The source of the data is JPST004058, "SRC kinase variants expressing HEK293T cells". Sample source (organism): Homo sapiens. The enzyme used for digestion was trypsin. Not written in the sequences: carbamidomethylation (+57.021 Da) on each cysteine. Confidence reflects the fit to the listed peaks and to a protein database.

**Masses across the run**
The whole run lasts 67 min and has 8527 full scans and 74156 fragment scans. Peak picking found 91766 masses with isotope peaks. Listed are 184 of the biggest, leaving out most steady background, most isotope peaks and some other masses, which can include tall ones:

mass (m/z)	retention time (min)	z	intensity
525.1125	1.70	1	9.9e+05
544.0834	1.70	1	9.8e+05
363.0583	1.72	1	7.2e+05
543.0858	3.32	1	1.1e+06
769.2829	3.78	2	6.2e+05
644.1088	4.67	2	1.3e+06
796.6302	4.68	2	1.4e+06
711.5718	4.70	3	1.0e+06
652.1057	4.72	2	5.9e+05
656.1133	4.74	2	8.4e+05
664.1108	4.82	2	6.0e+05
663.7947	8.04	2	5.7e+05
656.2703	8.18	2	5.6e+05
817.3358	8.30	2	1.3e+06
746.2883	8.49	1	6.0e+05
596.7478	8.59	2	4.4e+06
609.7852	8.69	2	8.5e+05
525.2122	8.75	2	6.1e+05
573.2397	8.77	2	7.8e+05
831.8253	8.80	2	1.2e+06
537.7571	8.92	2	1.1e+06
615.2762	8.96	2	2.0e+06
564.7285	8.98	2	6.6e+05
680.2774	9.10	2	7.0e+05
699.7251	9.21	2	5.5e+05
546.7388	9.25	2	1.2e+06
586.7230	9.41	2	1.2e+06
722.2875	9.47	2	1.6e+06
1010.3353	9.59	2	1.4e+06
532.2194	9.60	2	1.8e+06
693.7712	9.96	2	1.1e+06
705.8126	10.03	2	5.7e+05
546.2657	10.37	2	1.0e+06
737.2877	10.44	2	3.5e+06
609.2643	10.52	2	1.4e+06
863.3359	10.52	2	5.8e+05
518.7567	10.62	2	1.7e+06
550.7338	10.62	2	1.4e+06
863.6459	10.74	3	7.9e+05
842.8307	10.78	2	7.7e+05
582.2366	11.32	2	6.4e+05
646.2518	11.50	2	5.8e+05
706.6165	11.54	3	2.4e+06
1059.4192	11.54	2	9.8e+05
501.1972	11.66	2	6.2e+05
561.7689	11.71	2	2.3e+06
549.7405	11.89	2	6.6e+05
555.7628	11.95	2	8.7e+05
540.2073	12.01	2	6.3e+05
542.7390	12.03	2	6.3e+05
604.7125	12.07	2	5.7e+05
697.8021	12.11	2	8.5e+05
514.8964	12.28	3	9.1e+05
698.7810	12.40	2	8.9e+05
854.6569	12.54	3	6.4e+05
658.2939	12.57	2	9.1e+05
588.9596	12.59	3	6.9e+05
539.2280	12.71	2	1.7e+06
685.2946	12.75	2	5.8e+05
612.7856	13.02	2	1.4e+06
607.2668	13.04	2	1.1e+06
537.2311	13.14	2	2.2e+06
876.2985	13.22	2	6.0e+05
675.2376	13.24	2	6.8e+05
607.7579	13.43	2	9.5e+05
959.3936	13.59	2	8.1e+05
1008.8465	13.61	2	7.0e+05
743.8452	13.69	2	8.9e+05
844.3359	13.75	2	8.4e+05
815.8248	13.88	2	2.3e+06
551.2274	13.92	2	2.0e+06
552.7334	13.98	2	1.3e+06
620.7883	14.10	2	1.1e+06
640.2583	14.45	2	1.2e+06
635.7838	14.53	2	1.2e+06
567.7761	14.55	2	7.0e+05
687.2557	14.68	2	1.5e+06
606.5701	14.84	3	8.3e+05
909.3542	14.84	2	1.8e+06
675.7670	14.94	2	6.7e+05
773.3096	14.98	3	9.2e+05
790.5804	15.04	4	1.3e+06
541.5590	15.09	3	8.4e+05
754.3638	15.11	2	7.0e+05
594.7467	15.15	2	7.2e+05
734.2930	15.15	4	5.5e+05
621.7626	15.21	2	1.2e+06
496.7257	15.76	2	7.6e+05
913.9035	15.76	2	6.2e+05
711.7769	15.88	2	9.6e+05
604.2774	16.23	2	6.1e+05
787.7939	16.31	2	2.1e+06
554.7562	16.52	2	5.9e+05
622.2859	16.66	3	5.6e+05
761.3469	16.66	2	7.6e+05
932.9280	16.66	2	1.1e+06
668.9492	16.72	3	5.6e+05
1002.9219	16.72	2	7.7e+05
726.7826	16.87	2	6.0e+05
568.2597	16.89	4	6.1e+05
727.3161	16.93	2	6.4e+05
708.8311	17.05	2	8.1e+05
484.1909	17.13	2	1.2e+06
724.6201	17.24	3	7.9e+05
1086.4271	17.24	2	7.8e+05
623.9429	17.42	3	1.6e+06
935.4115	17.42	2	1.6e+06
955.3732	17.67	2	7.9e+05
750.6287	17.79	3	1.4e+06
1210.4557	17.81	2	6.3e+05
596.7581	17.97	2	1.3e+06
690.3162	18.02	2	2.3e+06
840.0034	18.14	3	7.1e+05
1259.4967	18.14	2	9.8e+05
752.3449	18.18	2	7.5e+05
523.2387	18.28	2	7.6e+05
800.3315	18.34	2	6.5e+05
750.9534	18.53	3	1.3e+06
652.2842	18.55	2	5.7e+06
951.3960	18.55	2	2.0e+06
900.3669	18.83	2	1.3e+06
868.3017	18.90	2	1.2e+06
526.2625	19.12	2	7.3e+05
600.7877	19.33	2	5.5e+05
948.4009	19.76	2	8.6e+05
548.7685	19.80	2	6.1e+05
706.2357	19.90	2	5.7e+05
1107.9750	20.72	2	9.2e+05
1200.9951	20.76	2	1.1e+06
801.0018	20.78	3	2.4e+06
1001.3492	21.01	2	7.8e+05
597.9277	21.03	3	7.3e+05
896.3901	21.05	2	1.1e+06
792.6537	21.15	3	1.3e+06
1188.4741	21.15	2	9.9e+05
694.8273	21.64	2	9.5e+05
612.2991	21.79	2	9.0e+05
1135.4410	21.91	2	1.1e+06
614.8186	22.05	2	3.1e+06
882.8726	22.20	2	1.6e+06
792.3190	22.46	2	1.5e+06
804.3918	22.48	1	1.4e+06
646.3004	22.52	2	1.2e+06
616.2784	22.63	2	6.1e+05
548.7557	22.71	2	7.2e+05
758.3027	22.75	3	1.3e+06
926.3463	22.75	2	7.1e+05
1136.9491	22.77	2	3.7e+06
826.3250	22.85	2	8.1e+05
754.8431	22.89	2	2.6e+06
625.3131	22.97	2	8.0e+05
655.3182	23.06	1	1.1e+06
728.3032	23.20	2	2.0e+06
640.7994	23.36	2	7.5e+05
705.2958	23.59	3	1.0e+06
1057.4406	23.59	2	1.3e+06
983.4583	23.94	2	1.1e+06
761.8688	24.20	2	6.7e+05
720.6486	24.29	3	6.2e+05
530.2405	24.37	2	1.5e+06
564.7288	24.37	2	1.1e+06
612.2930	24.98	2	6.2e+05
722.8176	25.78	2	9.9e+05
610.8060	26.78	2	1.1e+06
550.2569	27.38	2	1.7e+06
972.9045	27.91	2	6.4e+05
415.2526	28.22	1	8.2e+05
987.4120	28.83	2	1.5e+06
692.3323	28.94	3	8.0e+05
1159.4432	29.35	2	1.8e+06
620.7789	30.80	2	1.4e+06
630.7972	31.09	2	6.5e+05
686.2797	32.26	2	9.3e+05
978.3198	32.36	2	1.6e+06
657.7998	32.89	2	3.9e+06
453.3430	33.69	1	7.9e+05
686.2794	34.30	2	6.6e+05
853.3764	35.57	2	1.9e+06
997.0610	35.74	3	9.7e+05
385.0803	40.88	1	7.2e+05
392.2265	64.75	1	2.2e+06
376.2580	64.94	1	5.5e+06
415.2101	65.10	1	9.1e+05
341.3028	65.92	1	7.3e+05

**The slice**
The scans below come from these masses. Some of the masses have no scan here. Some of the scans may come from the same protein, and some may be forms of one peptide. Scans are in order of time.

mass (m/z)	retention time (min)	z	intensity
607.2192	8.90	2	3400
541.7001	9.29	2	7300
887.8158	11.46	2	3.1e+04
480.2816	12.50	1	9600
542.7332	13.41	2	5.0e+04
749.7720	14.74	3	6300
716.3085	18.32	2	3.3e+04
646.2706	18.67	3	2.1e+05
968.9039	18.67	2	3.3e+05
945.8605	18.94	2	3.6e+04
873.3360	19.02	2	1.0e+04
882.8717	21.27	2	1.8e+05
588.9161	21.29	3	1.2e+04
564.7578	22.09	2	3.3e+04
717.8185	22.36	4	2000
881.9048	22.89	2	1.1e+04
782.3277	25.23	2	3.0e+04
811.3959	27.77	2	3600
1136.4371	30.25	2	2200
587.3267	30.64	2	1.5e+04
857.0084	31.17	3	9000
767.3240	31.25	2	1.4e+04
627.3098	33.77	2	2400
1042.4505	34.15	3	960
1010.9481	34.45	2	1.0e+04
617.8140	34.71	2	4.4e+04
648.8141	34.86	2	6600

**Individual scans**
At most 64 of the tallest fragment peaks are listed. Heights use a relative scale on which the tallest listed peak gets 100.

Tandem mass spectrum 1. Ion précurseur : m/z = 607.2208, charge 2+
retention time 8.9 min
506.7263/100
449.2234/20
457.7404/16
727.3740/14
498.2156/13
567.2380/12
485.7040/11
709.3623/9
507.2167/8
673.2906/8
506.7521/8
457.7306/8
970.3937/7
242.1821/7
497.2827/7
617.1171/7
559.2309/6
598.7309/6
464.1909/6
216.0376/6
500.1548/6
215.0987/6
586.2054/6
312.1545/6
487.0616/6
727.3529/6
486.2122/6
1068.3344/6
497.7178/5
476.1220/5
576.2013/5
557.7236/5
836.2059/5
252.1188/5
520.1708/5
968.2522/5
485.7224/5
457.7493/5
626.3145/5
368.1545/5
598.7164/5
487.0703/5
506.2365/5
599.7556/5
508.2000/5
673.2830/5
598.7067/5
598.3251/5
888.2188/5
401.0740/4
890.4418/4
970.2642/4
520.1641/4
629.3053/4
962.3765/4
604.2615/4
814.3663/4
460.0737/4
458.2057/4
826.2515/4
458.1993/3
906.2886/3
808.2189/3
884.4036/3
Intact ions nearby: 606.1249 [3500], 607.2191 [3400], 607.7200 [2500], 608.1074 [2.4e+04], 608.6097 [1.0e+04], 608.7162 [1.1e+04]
Peak annotations: 476.12 [b6-NH3 2+] | 485.70 [y7 2+] | 487.07 [b2] | 497.28 [y4] | 598.33 [y5] | 598.71 [precursor-NH3 2+] | 709.36 [y6-H2O] | 727.37 [y6] | 836.21 [b5-H2O] | 968.25 [b6] | 970.39 [y7]
Likeliest peptide: Y[Phospho]Y[Phospho]ETHNVK [very high]
From: Nucleolar GTP-binding protein 2 (GNL2, Q13823)

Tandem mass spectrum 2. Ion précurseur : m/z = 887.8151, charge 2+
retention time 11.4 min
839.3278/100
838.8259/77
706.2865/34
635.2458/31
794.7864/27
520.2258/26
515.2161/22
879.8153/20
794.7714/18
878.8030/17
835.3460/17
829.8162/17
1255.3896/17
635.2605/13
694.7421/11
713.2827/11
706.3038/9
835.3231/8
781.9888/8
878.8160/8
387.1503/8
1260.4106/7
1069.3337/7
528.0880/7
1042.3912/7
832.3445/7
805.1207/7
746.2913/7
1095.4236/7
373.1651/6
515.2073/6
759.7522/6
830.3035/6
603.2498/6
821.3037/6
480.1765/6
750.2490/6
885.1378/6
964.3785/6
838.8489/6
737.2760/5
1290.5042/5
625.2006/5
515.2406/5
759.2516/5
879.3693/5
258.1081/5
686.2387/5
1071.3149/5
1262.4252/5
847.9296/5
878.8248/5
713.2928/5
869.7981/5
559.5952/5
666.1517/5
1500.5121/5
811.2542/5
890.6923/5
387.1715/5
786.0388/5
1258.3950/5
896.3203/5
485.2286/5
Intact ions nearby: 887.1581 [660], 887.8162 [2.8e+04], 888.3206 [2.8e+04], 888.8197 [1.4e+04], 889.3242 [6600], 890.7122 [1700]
Peak annotations: 258.11 [b3] | 373.17 [y3-H2O] | 387.15 [b4] | 515.21 [b5] | 520.23 [y4] | 635.25 [y5] | 686.24 [y11-NH3 2+] | 694.74 [y11 2+] | 706.29 [y6] | 713.28 [b7-H3PO4] | 750.25 [y12-H2O 2+] | 759.25 [y12 2+] | 759.75 [y12 2+ isotope] | 794.79 [y13 2+] | 811.25 [b7] | 835.32 [y7] | 838.83 [precursor-H3PO4 2+] | 839.33 [precursor-H3PO4 2+ isotope] | 878.80 [precursor-H2O 2+] | 964.38 [y8] | 1042.39 [b10-H3PO4] | 1069.33 [b9] | 1255.39 [b11] | 1260.41 [y10] | 1290.50 [y11-H3PO4] | 1500.51 [y12-NH3]
Likeliest peptide: GEAEQS[Phospho]EEEADEEDK [very high]
From: Microtubule-associated protein 1B (MAP1B, P46821)

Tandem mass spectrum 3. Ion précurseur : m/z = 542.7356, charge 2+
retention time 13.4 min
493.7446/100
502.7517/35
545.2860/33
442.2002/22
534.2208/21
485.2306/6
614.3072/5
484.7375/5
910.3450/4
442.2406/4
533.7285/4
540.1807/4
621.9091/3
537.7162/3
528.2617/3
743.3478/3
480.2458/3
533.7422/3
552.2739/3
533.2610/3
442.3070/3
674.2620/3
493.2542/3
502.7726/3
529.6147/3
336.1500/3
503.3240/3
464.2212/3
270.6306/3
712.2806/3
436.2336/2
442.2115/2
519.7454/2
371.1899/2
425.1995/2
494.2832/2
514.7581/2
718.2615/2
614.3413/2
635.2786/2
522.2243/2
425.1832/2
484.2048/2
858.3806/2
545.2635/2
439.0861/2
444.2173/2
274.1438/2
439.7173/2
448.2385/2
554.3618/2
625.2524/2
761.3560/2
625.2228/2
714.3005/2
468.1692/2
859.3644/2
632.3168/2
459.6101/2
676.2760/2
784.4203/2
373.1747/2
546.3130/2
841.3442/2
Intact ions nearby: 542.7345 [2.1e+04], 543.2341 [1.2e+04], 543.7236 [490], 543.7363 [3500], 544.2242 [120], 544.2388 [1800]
Peak annotations: 442.20 [b4-H3PO4] | 448.24 [y3] | 493.74 [precursor-H3PO4 2+] | 528.26 [y4-NH3] | 533.73 [precursor-H2O 2+] | 534.22 [precursor-NH3 2+] | 540.18 [b4] | 545.29 [y4] | 614.31 [y5-H3PO4] | 712.28 [y5] | 743.35 [y6-H3PO4] | 910.35 [b7]
Likeliest peptide: RSES[Phospho]PCLR [moderate] / RS[Phospho]ESPCLR [very low]
Same sequence; the site is what is uncertain.
From: DNA-binding protein SATB2 (SATB2, Q9UPW6)

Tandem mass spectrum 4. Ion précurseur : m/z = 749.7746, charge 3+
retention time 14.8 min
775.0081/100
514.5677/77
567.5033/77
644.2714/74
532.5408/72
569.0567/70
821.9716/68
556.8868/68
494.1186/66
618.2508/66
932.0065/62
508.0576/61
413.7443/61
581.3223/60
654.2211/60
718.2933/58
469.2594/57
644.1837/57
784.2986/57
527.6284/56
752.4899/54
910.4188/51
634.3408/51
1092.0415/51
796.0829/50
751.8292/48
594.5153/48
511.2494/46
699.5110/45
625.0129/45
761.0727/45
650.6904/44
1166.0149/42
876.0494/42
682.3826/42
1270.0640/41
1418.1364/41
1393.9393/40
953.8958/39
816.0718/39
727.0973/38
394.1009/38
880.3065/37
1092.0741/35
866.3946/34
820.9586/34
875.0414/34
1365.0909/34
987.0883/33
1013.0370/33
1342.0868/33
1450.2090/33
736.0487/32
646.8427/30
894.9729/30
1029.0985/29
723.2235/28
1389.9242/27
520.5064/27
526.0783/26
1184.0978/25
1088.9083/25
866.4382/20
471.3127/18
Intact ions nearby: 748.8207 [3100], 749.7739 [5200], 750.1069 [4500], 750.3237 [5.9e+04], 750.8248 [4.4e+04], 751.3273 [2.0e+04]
Peak annotations: none made
Likeliest peptide: no reliable match

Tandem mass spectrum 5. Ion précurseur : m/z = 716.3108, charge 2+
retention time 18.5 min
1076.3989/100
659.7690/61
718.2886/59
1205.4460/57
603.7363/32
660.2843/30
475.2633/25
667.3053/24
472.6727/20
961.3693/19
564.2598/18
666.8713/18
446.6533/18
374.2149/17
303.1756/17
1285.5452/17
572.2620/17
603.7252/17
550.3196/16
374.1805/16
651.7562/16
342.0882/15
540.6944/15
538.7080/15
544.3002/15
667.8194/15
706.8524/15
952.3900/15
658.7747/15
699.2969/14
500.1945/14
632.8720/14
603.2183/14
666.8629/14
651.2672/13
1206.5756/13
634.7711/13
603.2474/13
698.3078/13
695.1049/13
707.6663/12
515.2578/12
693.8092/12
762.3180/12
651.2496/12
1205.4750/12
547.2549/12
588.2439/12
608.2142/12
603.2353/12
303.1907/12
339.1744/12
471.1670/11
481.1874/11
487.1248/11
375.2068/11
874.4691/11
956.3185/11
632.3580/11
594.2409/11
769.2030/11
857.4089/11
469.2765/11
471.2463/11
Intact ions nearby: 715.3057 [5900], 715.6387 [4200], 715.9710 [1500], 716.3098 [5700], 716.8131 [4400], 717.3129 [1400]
Peak annotations: 303.18 [y2] | 374.21 [y3] | 471.25 [b4] | 472.67 [y7-NH3 2+] | 475.26 [y4] | 481.19 [y7 2+] | 487.12 [NEY[Phospho] internal] | 538.71 [y8 2+] | 603.24 [y9 2+] | 634.77 [b10-NH3 2+] | 651.25 [y10-NH3 2+] | 651.76 [y10-NH3 2+ isotope] | 659.77 [y10 2+] | 718.29 [y5] | 961.37 [y7] | 1076.40 [y8] | 1205.45 [y9] | 1285.55 [b10]
Likeliest peptide: LIEDNEY[Phospho]TARQ [very high]
From: Tyrosine-protein kinase Yes (YES1, P07947) (or a close relative)

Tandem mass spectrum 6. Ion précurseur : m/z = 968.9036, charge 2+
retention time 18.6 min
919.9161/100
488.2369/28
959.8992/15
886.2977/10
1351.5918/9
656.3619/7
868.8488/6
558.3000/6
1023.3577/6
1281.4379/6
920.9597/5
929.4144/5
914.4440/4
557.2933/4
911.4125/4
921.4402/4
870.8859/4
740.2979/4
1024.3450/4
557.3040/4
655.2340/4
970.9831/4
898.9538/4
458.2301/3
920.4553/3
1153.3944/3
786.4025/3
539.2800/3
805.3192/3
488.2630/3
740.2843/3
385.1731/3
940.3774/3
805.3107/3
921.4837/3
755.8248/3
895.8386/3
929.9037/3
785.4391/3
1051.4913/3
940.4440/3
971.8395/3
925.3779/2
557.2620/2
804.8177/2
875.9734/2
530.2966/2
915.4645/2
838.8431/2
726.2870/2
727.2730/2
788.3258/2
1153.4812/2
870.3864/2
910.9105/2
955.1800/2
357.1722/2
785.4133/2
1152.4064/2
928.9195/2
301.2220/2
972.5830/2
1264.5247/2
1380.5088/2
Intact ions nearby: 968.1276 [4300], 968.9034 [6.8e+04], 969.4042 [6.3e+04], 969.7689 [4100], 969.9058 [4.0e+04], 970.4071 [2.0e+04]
Peak annotations: 458.23 [b4] | 488.24 [y4] | 539.28 [b5-H2O] | 557.26 [y5-H3PO4] | 557.29 [b5] | 655.23 [y5] | 656.36 [b6] | 740.30 [y12 2+] | 755.82 [y13-H3PO4 2+] | 785.41 [b7] | 788.33 [y7-H3PO4] | 804.82 [y13 2+] | 805.32 [y13 2+ isotope] | 868.85 [y14 2+] | 870.39 [y15-H3PO4 2+] | 870.89 [y15-H3PO4 2+ isotope] | 886.30 [y7] | 895.84 [b15 2+] | 914.44 [b8] | 919.92 [precursor-H3PO4 2+] | 925.38 [y8-H3PO4] | 959.90 [precursor-H2O 2+] | 1023.36 [y8] | 1051.49 [b9] | 1152.41 [y9] | 1281.44 [y10] | 1351.59 [b12-H3PO4] | 1380.51 [y11]
Likeliest peptide: VTQEVVEEHCAS[Phospho]PEDK [very high]
From: Microtubule-associated protein 1B (MAP1B, P46821)

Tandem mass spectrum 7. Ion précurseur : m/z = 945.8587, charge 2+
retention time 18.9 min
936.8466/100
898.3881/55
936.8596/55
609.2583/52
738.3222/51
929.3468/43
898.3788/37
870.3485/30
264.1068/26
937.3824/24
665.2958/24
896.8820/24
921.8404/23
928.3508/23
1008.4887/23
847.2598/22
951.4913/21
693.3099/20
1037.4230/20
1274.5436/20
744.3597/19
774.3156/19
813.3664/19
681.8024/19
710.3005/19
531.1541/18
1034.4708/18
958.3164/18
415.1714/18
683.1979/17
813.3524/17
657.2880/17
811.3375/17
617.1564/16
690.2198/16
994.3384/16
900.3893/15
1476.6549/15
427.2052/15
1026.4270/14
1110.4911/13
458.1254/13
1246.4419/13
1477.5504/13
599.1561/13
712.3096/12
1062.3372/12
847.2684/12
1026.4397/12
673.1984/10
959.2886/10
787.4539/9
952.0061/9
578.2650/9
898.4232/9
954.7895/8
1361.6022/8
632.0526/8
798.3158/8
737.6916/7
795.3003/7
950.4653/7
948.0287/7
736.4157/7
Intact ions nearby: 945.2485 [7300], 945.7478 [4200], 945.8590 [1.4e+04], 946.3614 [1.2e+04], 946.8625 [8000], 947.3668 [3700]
Peak annotations: 415.17 [y3] | 578.27 [y10-H2O 2+] | 599.16 [b6-H2O] | 609.26 [y5] | 617.16 [b6] | 710.30 [y6] | 738.32 [y14 2+] | 811.34 [y7] | 847.27 [b8-H2O] | 896.88 [precursor-H3PO4 2+] | 898.39 [y8] | 936.86 [precursor-H2O 2+] | 1026.44 [y9] | 1062.34 [b10-H2O] | 1274.54 [y11] | 1361.60 [y12]
Likeliest peptide: Y[Phospho]GDGGSTFQSTTGHCVH [moderate] / YGDGGS[Phospho]TFQSTTGHCVH [very low]
Same sequence; the site is what is uncertain.
From: Heterogeneous nuclear ribonucleoprotein H (HNRNPH1, P31943)

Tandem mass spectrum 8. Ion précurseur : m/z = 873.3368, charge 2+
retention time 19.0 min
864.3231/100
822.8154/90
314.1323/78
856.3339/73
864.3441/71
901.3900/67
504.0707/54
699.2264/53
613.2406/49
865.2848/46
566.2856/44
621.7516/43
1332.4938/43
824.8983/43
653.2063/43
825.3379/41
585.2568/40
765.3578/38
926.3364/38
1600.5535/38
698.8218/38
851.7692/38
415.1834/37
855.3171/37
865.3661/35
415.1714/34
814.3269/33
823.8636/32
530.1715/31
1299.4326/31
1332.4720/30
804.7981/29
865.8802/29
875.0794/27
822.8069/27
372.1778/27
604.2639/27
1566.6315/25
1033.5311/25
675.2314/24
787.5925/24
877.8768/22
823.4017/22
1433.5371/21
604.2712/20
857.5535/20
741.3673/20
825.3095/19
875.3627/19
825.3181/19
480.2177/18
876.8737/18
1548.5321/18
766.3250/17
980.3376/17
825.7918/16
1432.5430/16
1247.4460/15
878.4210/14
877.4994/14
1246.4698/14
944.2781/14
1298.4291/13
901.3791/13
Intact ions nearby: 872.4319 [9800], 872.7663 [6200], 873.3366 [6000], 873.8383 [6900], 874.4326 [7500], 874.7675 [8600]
Peak annotations: 314.13 [b3] | 415.18 [b4] | 585.26 [b6-H2O] | 766.33 [b7] | 822.81 [y13 2+] | 864.32 [precursor-H2O 2+] | 980.34 [y7] | 1298.43 [b10] | 1432.54 [y11] | 1433.54 [y11 isotope]
Likeliest peptide: TPDTSTYCY[Phospho]ETAEK [high]
From: Microtubule-associated protein 1B (MAP1B, P46821)

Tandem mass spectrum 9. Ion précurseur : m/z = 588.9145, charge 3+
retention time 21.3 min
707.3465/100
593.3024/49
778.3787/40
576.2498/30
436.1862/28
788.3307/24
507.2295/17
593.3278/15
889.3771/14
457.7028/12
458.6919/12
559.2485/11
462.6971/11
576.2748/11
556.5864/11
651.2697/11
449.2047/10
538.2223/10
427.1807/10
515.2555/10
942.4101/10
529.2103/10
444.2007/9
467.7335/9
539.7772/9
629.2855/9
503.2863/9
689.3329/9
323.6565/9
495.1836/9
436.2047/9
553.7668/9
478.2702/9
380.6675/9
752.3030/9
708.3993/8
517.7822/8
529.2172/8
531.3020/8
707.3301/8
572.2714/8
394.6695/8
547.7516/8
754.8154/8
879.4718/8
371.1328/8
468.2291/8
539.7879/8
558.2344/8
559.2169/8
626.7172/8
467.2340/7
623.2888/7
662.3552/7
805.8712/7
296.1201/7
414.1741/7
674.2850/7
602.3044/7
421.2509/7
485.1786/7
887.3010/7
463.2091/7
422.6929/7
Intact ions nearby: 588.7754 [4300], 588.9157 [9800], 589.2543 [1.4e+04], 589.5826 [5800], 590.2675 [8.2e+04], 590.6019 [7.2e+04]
Peak annotations: 394.67 [b8-H3PO4 2+] | 421.25 [y3] | 478.27 [y4] | 485.18 [b9-H2O 2+] | 507.23 [b5] | 576.25 [b6-H3PO4] | 576.27 [y5-NH3] | 593.30 [y5] | 689.33 [y6-H2O] | 707.35 [y6] | 754.82 [y14-H2O 2+] | 778.38 [y7] | 788.33 [b8-H3PO4] | 889.38 [b9-H3PO4]
Likeliest peptide: HTGPNS[Phospho]PDTANDGFVR [very high]
From: Heterogeneous nuclear ribonucleoprotein H (HNRNPH1, P31943) (or a close relative)

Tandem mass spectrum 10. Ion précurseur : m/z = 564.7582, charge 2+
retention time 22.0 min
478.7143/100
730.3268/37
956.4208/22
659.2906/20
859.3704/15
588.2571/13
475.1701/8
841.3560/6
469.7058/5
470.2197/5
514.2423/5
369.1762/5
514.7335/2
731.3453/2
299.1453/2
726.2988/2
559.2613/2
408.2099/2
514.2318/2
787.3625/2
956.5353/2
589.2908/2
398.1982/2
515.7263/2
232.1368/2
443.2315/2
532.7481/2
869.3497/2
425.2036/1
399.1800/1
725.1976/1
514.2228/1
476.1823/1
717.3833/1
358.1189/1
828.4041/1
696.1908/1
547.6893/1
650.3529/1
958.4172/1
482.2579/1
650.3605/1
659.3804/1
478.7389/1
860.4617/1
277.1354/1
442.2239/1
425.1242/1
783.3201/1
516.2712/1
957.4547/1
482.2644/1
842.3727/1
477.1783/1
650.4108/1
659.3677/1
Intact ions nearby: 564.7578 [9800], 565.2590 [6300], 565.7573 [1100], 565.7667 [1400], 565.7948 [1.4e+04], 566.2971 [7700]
Peak annotations: 232.14 [y2] | 369.18 [APEA internal] | 469.71 [y8-H2O 2+] | 470.22 [b5] | 475.17 [y3] | 478.71 [y8 2+] | 482.26 [PEAAL internal] | 514.23 [y9 2+] | 514.73 [y9 2+ isotope] | 588.26 [y4] | 659.29 [y5] | 730.33 [y6] | 841.36 [y7-H2O] | 859.37 [y7] | 956.42 [y8]
Likeliest peptide: TAPEAALY[Phospho]GR [very high]
From: Tyrosine-protein kinase Yes (YES1, P07947) (or a close relative)

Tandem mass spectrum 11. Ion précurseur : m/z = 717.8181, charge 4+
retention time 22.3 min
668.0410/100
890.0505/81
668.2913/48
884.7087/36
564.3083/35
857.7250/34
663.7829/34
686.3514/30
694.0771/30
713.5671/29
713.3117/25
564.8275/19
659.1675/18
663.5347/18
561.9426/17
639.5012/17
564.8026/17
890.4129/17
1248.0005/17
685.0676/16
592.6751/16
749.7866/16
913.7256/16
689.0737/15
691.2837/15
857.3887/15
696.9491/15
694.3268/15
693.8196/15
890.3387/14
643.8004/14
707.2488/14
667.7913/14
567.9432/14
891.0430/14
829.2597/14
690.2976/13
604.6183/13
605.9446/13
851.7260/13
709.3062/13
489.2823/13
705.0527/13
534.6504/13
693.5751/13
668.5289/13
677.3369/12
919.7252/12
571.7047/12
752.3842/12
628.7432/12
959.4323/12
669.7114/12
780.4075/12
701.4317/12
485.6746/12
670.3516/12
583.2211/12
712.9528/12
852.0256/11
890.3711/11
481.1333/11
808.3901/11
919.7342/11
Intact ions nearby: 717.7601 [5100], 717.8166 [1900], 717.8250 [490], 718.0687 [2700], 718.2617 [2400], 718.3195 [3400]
Peak annotations: 489.28 [y4] | 564.31 [y10 2+] | 667.79 [y23 4+] | 670.35 [b6] | 677.34 [y12-NH3 2+] | 696.95 [b18 3+] | 713.31 [precursor-H2O 4+] | 713.57 [precursor-NH3 4+] | 749.79 [b13 2+] | 780.41 [y7] | 890.05 [y23 3+] | 959.43 [b9]
Likeliest peptide: LSPERSSDSES[Phospho]NENEPHLPHGVSQR [very low] / LSPERSSDS[Phospho]ESNENEPHLPHGVSQR [very low] / LSPERSS[Phospho]DSESNENEPHLPHGVSQR [very low] / LS[Phospho]PERSSDSESNENEPHLPHGVSQR [very low]
Same sequence; the site is what is uncertain.
From: Zinc phosphodiesterase ELAC protein 2 (ELAC2, Q9BQ52)

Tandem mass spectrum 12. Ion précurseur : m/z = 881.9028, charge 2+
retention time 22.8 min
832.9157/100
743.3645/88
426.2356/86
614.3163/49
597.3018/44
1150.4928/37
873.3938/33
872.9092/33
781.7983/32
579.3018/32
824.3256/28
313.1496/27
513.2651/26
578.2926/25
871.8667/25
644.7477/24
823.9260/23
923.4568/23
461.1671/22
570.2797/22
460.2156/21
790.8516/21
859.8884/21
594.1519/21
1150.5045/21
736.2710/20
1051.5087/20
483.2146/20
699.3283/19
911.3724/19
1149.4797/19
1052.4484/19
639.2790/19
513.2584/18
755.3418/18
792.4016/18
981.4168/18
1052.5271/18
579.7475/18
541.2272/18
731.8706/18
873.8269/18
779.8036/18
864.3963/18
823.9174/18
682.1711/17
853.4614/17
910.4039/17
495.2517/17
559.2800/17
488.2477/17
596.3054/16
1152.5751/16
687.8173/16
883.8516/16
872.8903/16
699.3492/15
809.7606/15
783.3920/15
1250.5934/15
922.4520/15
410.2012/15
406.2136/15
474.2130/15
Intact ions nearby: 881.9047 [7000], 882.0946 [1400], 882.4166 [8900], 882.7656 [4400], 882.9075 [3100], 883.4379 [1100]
Peak annotations: 313.15 [b3] | 426.24 [b4] | 488.25 [y4] | 495.25 [b5-H2O] | 513.27 [b5] | 559.28 [y5] | 596.31 [b6-H2O] | 614.32 [b6] | 743.36 [y7] | 832.92 [precursor-H3PO4 2+] | 872.89 [precursor-H2O 2+] | 873.39 [precursor-NH3 2+] | 922.45 [b10-H3PO4] | 981.42 [y9] | 1051.51 [y11-H3PO4] | 1052.45 [y10] | 1149.48 [y11] | 1152.58 [y12-H3PO4]
Likeliest peptide: PSQLSTPAAS[Phospho]PSASEPR [very high]
From: F-box/WD repeat-containing protein 9 (FBXW9, Q5XUX1)

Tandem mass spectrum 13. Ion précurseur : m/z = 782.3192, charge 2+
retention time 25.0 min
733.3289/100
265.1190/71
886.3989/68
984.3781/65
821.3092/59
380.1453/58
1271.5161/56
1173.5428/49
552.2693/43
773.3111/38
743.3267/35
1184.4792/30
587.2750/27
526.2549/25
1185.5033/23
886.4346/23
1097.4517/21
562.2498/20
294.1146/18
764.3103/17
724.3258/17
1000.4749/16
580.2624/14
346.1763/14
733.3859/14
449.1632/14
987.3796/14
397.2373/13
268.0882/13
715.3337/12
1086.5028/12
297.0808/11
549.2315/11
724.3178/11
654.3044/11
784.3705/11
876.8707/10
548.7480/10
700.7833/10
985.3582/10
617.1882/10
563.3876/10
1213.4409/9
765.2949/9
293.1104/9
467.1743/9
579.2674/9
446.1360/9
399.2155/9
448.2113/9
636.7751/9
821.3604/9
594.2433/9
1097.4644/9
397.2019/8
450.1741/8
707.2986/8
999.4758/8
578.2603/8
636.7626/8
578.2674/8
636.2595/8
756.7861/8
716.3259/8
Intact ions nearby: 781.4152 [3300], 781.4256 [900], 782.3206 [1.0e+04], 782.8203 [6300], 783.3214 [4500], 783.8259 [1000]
Peak annotations: 265.12 [a2] | 293.11 [b2] | 380.15 [b3] | 397.20 [y3] | 449.16 [b4-H2O] | 467.17 [b4] | 526.25 [y4] | 549.23 [y8 2+] | 552.27 [a5] | 562.25 [b5-H2O] | 580.26 [b5] | 587.28 [y10-H3PO4 2+] | 636.26 [y10 2+] | 636.76 [y10 2+ isotope] | 654.30 [y5] | 700.78 [y11 2+] | 733.33 [precursor-H3PO4 2+] | 743.33 [b6] | 773.31 [precursor-H2O 2+] | 821.31 [y6] | 886.40 [y7-H3PO4] | 984.38 [y7] | 999.48 [y8-H3PO4] | 1086.50 [y9-H3PO4] | 1097.45 [y8] | 1173.54 [y10-H3PO4] | 1184.48 [y9] | 1271.52 [y10]
Likeliest peptide: YESSLYS[Phospho]QEYSK [high]
From: Microtubule-associated protein 1B (MAP1B, P46821)

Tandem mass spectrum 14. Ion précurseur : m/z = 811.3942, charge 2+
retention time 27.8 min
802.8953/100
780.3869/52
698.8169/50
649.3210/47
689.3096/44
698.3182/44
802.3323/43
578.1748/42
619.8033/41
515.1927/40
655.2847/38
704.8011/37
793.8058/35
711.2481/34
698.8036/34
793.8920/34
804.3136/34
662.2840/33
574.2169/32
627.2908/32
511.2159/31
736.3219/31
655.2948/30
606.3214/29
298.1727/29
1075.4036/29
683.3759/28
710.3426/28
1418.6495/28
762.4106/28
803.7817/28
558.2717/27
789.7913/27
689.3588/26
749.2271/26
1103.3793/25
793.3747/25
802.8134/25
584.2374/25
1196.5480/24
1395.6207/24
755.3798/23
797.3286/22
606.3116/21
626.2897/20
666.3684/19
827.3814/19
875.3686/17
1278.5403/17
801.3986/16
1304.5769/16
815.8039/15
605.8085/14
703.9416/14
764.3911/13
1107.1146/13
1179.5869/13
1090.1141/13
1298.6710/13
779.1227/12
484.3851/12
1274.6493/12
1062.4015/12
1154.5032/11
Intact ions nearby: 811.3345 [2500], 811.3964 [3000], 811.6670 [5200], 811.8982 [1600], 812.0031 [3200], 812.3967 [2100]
Peak annotations: 605.81 [y12-H3PO4 2+] | 606.31 [y12-H3PO4 2+ isotope] | 626.29 [y11 2+] | 649.32 [y13-H3PO4 2+] | 683.38 [b7] | 689.31 [y13-H2O 2+] | 698.32 [y13 2+] | 698.82 [y13 2+ isotope] | 762.41 [precursor-H3PO4 2+] | 802.90 [precursor-NH3 2+] | 1154.50 [y10] | 1395.62 [y13] | 1418.65 [b13]
Likeliest peptide: LLSGPSQES[Phospho]PQTLGK [high]
From: DNA-binding protein REPIN1 (REPIN1, Q9BWE0)

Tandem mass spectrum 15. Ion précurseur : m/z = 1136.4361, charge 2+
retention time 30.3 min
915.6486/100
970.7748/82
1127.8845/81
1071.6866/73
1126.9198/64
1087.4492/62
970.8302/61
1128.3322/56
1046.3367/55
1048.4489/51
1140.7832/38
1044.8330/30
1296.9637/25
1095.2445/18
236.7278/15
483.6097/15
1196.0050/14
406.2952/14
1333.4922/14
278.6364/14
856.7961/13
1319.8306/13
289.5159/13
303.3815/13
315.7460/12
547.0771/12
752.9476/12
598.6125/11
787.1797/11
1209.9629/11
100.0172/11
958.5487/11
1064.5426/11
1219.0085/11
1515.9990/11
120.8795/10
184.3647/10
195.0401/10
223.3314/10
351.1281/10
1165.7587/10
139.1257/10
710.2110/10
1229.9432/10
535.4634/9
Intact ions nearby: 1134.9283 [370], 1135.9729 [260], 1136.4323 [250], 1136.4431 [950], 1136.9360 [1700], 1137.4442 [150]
Peak annotations: none made
Likeliest peptide: no peptide assigned

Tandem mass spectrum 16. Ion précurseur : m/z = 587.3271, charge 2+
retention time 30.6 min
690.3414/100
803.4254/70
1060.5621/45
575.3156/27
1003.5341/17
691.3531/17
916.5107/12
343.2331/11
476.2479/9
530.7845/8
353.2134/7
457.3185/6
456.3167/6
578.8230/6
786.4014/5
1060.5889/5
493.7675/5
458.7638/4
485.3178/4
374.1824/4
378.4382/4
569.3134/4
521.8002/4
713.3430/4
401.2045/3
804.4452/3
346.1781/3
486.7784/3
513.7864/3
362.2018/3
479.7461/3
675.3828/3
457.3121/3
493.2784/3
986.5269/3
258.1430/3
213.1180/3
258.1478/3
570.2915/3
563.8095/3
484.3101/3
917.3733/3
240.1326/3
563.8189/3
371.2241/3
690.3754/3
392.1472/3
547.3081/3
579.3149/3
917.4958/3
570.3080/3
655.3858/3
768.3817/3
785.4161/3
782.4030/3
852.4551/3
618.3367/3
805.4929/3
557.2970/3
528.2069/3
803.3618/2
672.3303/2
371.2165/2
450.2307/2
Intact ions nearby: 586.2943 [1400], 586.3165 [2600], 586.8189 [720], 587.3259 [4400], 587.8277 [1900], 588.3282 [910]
Peak annotations: 240.13 [b3-H2O] | 258.14 [b3] | 343.23 [a4] | 353.21 [b4-H2O] | 362.20 [y3] | 371.22 [b4] | 456.32 [a5] | 458.76 [y8 2+] | 476.25 [y4] | 484.31 [b5] | 493.28 [y9-H2O 2+] | 493.77 [y9-NH3 2+] | 530.78 [y10 2+] | 557.30 [y5-H2O] | 575.32 [y5] | 578.82 [precursor-NH3 2+] | 672.33 [y6-H2O] | 690.34 [y6] | 785.42 [y7-H2O] | 786.40 [y7-NH3] | 803.43 [y7] | 916.51 [y8] | 986.53 [y9-NH3] | 1003.53 [y9] | 1060.56 [y10]
Likeliest peptide: IGSLIDVNQSK [very high]
From: Protein mago nashi homolog 2 (MAGOHB, Q96A72) (or a close relative)

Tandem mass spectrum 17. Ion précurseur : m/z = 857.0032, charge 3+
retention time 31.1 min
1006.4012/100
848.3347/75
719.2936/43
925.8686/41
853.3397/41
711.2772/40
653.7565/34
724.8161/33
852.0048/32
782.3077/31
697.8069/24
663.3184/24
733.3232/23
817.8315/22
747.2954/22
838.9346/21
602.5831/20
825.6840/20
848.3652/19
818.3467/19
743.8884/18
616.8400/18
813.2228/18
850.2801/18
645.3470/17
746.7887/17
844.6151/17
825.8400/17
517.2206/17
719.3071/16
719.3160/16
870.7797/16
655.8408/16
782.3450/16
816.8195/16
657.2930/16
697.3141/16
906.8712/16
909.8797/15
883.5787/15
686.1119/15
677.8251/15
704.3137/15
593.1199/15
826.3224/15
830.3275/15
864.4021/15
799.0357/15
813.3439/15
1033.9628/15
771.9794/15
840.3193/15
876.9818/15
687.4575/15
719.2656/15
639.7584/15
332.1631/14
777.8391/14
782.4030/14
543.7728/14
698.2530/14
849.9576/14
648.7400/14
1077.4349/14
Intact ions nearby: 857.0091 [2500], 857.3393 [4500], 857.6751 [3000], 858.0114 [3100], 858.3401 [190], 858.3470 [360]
Peak annotations: 653.76 [b12 2+] | 697.81 [b14-H3PO4 2+] | 711.28 [b13 2+] | 719.29 [y5] | 733.32 [b15-H3PO4 2+] | 746.79 [b14 2+] | 747.30 [b14 2+ isotope] | 782.31 [b15 2+] | 816.82 [b16-H2O 2+] | 825.84 [b16 2+] | 830.33 [y6-H2O] | 848.33 [y6] | 925.87 [b18 2+] | 1006.40 [y8] | 1077.43 [y9]
Likeliest peptide: TATCHSSSS[Phospho]PPIDAASAEPY[Phospho]GFR [very low] / T[Phospho]ATCHSSSSPPIDAASAEPY[Phospho]GFR [very low] / TATCHSSS[Phospho]SPPIDAASAEPY[Phospho]GFR [very low] / TATCHS[Phospho]SSSPPIDAASAEPY[Phospho]GFR [very low]
Same sequence; the site is what is uncertain.
From: Microtubule-associated protein 1B (MAP1B, P46821), if the peptide is right

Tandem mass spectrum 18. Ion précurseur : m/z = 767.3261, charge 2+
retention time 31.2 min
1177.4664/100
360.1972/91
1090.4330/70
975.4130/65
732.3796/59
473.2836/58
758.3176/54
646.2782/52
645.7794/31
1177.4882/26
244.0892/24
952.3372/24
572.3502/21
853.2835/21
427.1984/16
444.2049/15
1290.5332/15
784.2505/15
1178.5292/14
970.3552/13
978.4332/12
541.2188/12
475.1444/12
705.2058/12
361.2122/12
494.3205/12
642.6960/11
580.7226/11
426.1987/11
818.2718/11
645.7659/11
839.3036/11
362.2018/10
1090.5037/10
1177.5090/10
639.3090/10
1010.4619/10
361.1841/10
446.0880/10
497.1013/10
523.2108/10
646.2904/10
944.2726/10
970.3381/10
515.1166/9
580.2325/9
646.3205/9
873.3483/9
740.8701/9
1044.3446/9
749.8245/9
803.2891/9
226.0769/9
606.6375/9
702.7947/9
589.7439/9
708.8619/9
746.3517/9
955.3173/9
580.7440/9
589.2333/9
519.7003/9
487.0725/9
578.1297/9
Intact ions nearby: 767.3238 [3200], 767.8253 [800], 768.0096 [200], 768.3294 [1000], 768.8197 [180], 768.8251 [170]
Peak annotations: 244.09 [b2] | 360.20 [y3] | 426.20 [b4-H2O] | 444.20 [b4] | 473.28 [y4] | 541.22 [b5-H2O] | 572.35 [y5] | 580.23 [y9-H2O 2+] | 580.72 [y9-NH3 2+] | 589.23 [y9 2+] | 645.78 [y10 2+] | 702.79 [y11 2+] | 732.38 [y6] | 758.32 [precursor-H2O 2+] | 784.25 [b6-H2O] | 944.27 [b7-H2O] | 975.41 [y7] | 1044.34 [b8-NH3] | 1090.43 [y8] | 1177.47 [y9] | 1290.53 [y10]
Likeliest peptide: ENLSDY[Phospho]CVLGQR [very high]
From: DNA-binding protein SATB2 (SATB2, Q9UPW6)

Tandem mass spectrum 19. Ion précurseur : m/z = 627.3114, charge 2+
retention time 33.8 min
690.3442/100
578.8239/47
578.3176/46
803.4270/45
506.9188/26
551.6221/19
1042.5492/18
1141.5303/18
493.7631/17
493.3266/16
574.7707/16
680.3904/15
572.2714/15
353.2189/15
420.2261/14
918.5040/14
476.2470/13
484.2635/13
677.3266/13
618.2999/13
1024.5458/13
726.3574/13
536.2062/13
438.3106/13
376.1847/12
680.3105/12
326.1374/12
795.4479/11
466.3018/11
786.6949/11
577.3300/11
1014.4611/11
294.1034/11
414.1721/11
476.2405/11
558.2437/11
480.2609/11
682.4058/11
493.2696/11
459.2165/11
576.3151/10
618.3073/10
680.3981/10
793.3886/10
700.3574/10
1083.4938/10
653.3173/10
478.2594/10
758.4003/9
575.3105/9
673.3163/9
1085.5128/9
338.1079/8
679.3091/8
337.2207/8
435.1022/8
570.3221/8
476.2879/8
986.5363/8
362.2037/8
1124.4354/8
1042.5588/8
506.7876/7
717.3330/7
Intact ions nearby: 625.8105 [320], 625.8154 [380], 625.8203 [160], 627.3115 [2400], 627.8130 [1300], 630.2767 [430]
Compared with scan 16, the neutral mass is about 79.97 Da heavier. The peaks in common include scan 16's y3, y4, y5, y6 and y7. Moved by the same mass: that scan's b3 to 338.11, y9 to 1083.49.
Peak annotations: 338.11 [b3] | 353.22 [b4-H3PO4] | 362.20 [y3] | 459.22 [y4-NH3] | 466.30 [b5-H3PO4] | 476.25 [y4] | 493.27 [y9-H3PO4 2+] | 575.31 [y5] | 578.32 [precursor-H3PO4 2+] | 578.82 [precursor-H3PO4 2+ isotope] | 618.31 [precursor-H2O 2+] | 673.32 [y6-NH3] | 679.31 [b6] | 680.40 [b7-H3PO4] | 690.34 [y6] | 803.43 [y7] | 1042.55 [y10-H3PO4] | 1083.49 [y9]
Likeliest peptide: IGS[Phospho]LIDVNQSK [very high]
From: Protein mago nashi homolog 2 (MAGOHB, Q96A72) (or a close relative)

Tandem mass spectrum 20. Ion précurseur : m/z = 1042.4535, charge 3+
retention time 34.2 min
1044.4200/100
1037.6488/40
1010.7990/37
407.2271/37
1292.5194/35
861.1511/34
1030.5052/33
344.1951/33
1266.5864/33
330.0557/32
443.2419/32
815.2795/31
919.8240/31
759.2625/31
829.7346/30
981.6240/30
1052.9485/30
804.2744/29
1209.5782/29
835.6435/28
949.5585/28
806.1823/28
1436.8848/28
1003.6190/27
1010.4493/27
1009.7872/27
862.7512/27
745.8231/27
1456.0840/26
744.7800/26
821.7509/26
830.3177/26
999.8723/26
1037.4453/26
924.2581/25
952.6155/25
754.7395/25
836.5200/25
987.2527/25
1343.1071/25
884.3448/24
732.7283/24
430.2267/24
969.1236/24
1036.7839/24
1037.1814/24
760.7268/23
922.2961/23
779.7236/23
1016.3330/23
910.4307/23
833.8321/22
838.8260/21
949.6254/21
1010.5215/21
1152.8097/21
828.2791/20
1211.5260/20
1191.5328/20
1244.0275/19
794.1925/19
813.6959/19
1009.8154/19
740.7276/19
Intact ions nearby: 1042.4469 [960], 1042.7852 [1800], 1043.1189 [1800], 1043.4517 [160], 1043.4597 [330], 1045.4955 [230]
Peak annotations: 443.24 [b4] | 744.78 [y11 2+] | 884.34 [y7] | 999.87 [y17 2+] | 1009.79 [precursor-H3PO4 3+] | 1010.52 [b10-H2O] | 1036.78 [precursor-NH3 3+] | 1292.52 [y23 2+] | 1456.08 [y26 2+]
Likeliest peptide: TLEVVSPSQSVTGSAGHTPYY[Phospho]QS[Phospho]PTDEK [very low] / TLEVVSPSQSVTGSAGHT[Phospho]PYYQS[Phospho]PTDEK [very low] / TLEVVSPSQSVTGSAGHTPY[Phospho]YQS[Phospho]PTDEK [very low] / TLEVVS[Phospho]PSQSVTGSAGHTPYYQS[Phospho]PTDEK [very low]
Same sequence; the site is what is uncertain.
From: Microtubule-associated protein 1B (MAP1B, P46821), if the peptide is right

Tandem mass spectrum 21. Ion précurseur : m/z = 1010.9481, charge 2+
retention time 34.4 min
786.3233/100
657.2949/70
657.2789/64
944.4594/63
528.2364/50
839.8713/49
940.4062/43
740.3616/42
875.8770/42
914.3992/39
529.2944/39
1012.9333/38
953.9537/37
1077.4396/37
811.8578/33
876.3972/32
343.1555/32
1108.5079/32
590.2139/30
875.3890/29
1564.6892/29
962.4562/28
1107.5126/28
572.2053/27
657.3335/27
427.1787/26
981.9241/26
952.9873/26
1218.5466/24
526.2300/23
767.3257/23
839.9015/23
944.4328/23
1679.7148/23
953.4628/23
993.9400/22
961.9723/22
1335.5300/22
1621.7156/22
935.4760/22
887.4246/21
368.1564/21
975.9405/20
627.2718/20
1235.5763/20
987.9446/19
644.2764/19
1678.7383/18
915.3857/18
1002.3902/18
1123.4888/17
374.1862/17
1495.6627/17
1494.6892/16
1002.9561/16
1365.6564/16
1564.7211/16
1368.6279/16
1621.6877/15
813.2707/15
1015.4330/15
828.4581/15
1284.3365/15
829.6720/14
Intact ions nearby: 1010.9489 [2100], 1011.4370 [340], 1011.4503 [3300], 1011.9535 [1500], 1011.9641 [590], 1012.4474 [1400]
Peak annotations: 343.16 [b4] | 526.23 [y4] | 528.24 [b7] | 529.29 [y5-H3PO4] | 627.27 [y5] | 657.28 [b8] | 740.36 [y6] | 786.32 [b9] | 839.87 [y15 2+] | 875.39 [y16 2+] | 887.42 [y7] | 914.40 [b10] | 944.46 [y8] | 961.97 [precursor-H3PO4 2+] | 1077.44 [b11] | 1107.51 [y9] | 1108.51 [y9 isotope] | 1218.55 [y10-NH3] | 1235.58 [y10] | 1495.66 [b15] | 1564.69 [y13] | 1621.72 [y14] | 1678.74 [y15]
Likeliest peptide: AAEAGGAEEQYGFLTT[Phospho]PTK [low] / AAEAGGAEEQYGFLTTPT[Phospho]K [low]
Same sequence; the site is what is uncertain.
From: Microtubule-associated protein 1B (MAP1B, P46821)

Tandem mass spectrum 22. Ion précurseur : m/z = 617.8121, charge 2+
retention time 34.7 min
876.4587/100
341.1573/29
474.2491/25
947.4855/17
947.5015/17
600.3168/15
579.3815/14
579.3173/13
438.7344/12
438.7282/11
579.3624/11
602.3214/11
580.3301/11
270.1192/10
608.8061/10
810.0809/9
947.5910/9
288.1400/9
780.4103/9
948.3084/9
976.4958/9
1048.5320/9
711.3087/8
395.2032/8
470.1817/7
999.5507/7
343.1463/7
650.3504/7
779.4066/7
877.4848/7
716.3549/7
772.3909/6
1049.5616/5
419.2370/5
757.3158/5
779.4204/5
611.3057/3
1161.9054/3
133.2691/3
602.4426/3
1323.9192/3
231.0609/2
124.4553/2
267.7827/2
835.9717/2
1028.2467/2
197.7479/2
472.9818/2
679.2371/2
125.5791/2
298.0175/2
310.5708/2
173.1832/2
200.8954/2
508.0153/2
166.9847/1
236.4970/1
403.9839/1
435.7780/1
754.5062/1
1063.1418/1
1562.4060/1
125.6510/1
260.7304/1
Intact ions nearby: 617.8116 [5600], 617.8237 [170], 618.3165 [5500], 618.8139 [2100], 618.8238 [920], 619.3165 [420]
Peak annotations: 270.12 [b2-H2O] | 288.14 [b2] | 341.16 [b3-H2O] | 395.20 [y3] | 438.73 [y8 2+] | 474.25 [y9 2+] | 579.32 [y5] | 608.81 [precursor-H2O 2+] | 650.35 [y6] | 779.41 [y7] | 876.46 [y8] | 947.50 [y9] | 1048.53 [y10]
Likeliest peptide: WTAPEAALYGR [very high]
From: Tyrosine-protein kinase Yes (YES1, P07947) (or a close relative)

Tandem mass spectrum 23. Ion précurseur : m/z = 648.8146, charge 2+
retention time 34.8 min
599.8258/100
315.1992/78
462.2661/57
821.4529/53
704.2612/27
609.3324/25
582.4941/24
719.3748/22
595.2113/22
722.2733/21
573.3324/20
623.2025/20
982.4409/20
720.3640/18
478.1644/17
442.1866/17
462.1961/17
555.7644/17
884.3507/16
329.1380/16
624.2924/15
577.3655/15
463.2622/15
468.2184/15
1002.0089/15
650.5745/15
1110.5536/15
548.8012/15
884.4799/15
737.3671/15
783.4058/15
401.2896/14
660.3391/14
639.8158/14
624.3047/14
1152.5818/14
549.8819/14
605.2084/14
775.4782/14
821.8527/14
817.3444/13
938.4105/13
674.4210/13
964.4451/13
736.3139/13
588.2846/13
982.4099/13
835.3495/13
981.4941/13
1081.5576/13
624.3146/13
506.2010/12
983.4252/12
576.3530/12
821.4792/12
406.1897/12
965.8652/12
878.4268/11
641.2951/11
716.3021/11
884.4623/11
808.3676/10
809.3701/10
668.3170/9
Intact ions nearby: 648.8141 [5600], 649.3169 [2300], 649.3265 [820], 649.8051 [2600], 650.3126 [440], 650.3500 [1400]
Peak annotations: 315.20 [y3] | 462.27 [y4] | 595.21 [a5] | 599.83 [precursor-H3PO4 2+] | 605.21 [b5-H2O] | 623.20 [b5] | 624.30 [b6-H3PO4] | 639.82 [precursor-H2O 2+] | 674.42 [y6] | 704.26 [b6-H2O] | 722.27 [b6] | 737.37 [b7-H3PO4] | 775.48 [y7] | 817.34 [b7-H2O] | 835.35 [b7] | 884.46 [b8-H3PO4] | 981.49 [b9-H3PO4] | 982.44 [b8]
Likeliest peptide: [Gln->pyro-Glu]-QKS[Phospho]DTVLFPAK [moderate] / [Gln->pyro-Glu]-QKSDT[Phospho]VLFPAK [very low]
Same sequence; the site is what is uncertain.
From: Protein DBF4 homolog A (DBF4, Q9UBU7)

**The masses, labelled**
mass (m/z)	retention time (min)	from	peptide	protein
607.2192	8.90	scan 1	Y[Phospho]Y[Phospho]ETHNVK	GNL2
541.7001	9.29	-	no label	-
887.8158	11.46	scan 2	GEAEQS[Phospho]EEEADEEDK	MAP1B
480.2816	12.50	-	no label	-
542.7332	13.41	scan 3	RSES[Phospho]PCLR (site uncertain)	SATB2
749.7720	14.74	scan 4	no label	-
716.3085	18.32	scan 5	LIEDNEY[Phospho]TARQ	YES1 (or a close relative)
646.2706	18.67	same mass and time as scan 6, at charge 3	VTQEVVEEHCAS[Phospho]PEDK	MAP1B
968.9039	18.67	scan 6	VTQEVVEEHCAS[Phospho]PEDK	MAP1B
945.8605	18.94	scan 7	Y[Phospho]GDGGSTFQSTTGHCVH (site uncertain)	HNRNPH1
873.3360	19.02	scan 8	TPDTSTYCY[Phospho]ETAEK	MAP1B
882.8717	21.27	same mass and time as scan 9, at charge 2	HTGPNS[Phospho]PDTANDGFVR	HNRNPH1 (or a close relative)
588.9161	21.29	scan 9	HTGPNS[Phospho]PDTANDGFVR	HNRNPH1 (or a close relative)
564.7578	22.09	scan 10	TAPEAALY[Phospho]GR	YES1 (or a close relative)
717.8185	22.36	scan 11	LSPERSSDSES[Phospho]NENEPHLPHGVSQR (site uncertain)	ELAC2
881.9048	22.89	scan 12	PSQLSTPAAS[Phospho]PSASEPR	FBXW9
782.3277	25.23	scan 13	YESSLYS[Phospho]QEYSK	MAP1B
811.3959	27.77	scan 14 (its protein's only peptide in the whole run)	LLSGPSQES[Phospho]PQTLGK	REPIN1 (rests on one peptide)
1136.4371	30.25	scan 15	no label	-
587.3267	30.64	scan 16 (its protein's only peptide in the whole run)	IGSLIDVNQSK	MAGOHB (or a close relative) (rests on one peptide)
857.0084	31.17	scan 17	TATCHSSSS[Phospho]PPIDAASAEPY[Phospho]GFR (only a guess)	MAP1B, if the peptide is right
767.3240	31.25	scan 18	ENLSDY[Phospho]CVLGQR	SATB2
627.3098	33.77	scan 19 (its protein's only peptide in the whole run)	IGS[Phospho]LIDVNQSK	MAGOHB (or a close relative) (rests on one peptide)
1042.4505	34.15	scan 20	TLEVVSPSQSVTGSAGHTPYY[Phospho]QS[Phospho]PTDEK (only a guess)	MAP1B, if the peptide is right
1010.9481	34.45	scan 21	AAEAGGAEEQYGFLTT[Phospho]PTK (site uncertain)	MAP1B
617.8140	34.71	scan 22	WTAPEAALYGR	YES1 (or a close relative)
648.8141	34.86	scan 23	[Gln->pyro-Glu]-QKS[Phospho]DTVLFPAK (site uncertain)	DBF4

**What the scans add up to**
- Scans 2, 6, 8, 13 and 21: 5 peptides of Microtubule-associated protein 1B (MAP1B, P46821). These scans cover residues 1011-1025, 1052-1070, 1165-1176, 1301-1316 and 2034-2047 of its 2468 residues. Scans 17 and 20 may belong here too.
- Scans 3 and 18: 2 peptides of DNA-binding protein SATB2 (SATB2, Q9UPW6). These scans cover residues 4-11 and 240-251 of its 733 residues.
- Scans 5, 10 and 22: 3 peptides of Tyrosine-protein kinase Yes (YES1, P07947). These scans cover residues 420-430 and 438-448 of its 543 residues. Each could also come from a close relative.
- Scans 7 and 9: 2 peptides of Heterogeneous nuclear ribonucleoprotein H (HNRNPH1, P31943). These scans cover residues 99-114 and 276-292 of its 449 residues. 1 of the peptides could also come from a close relative.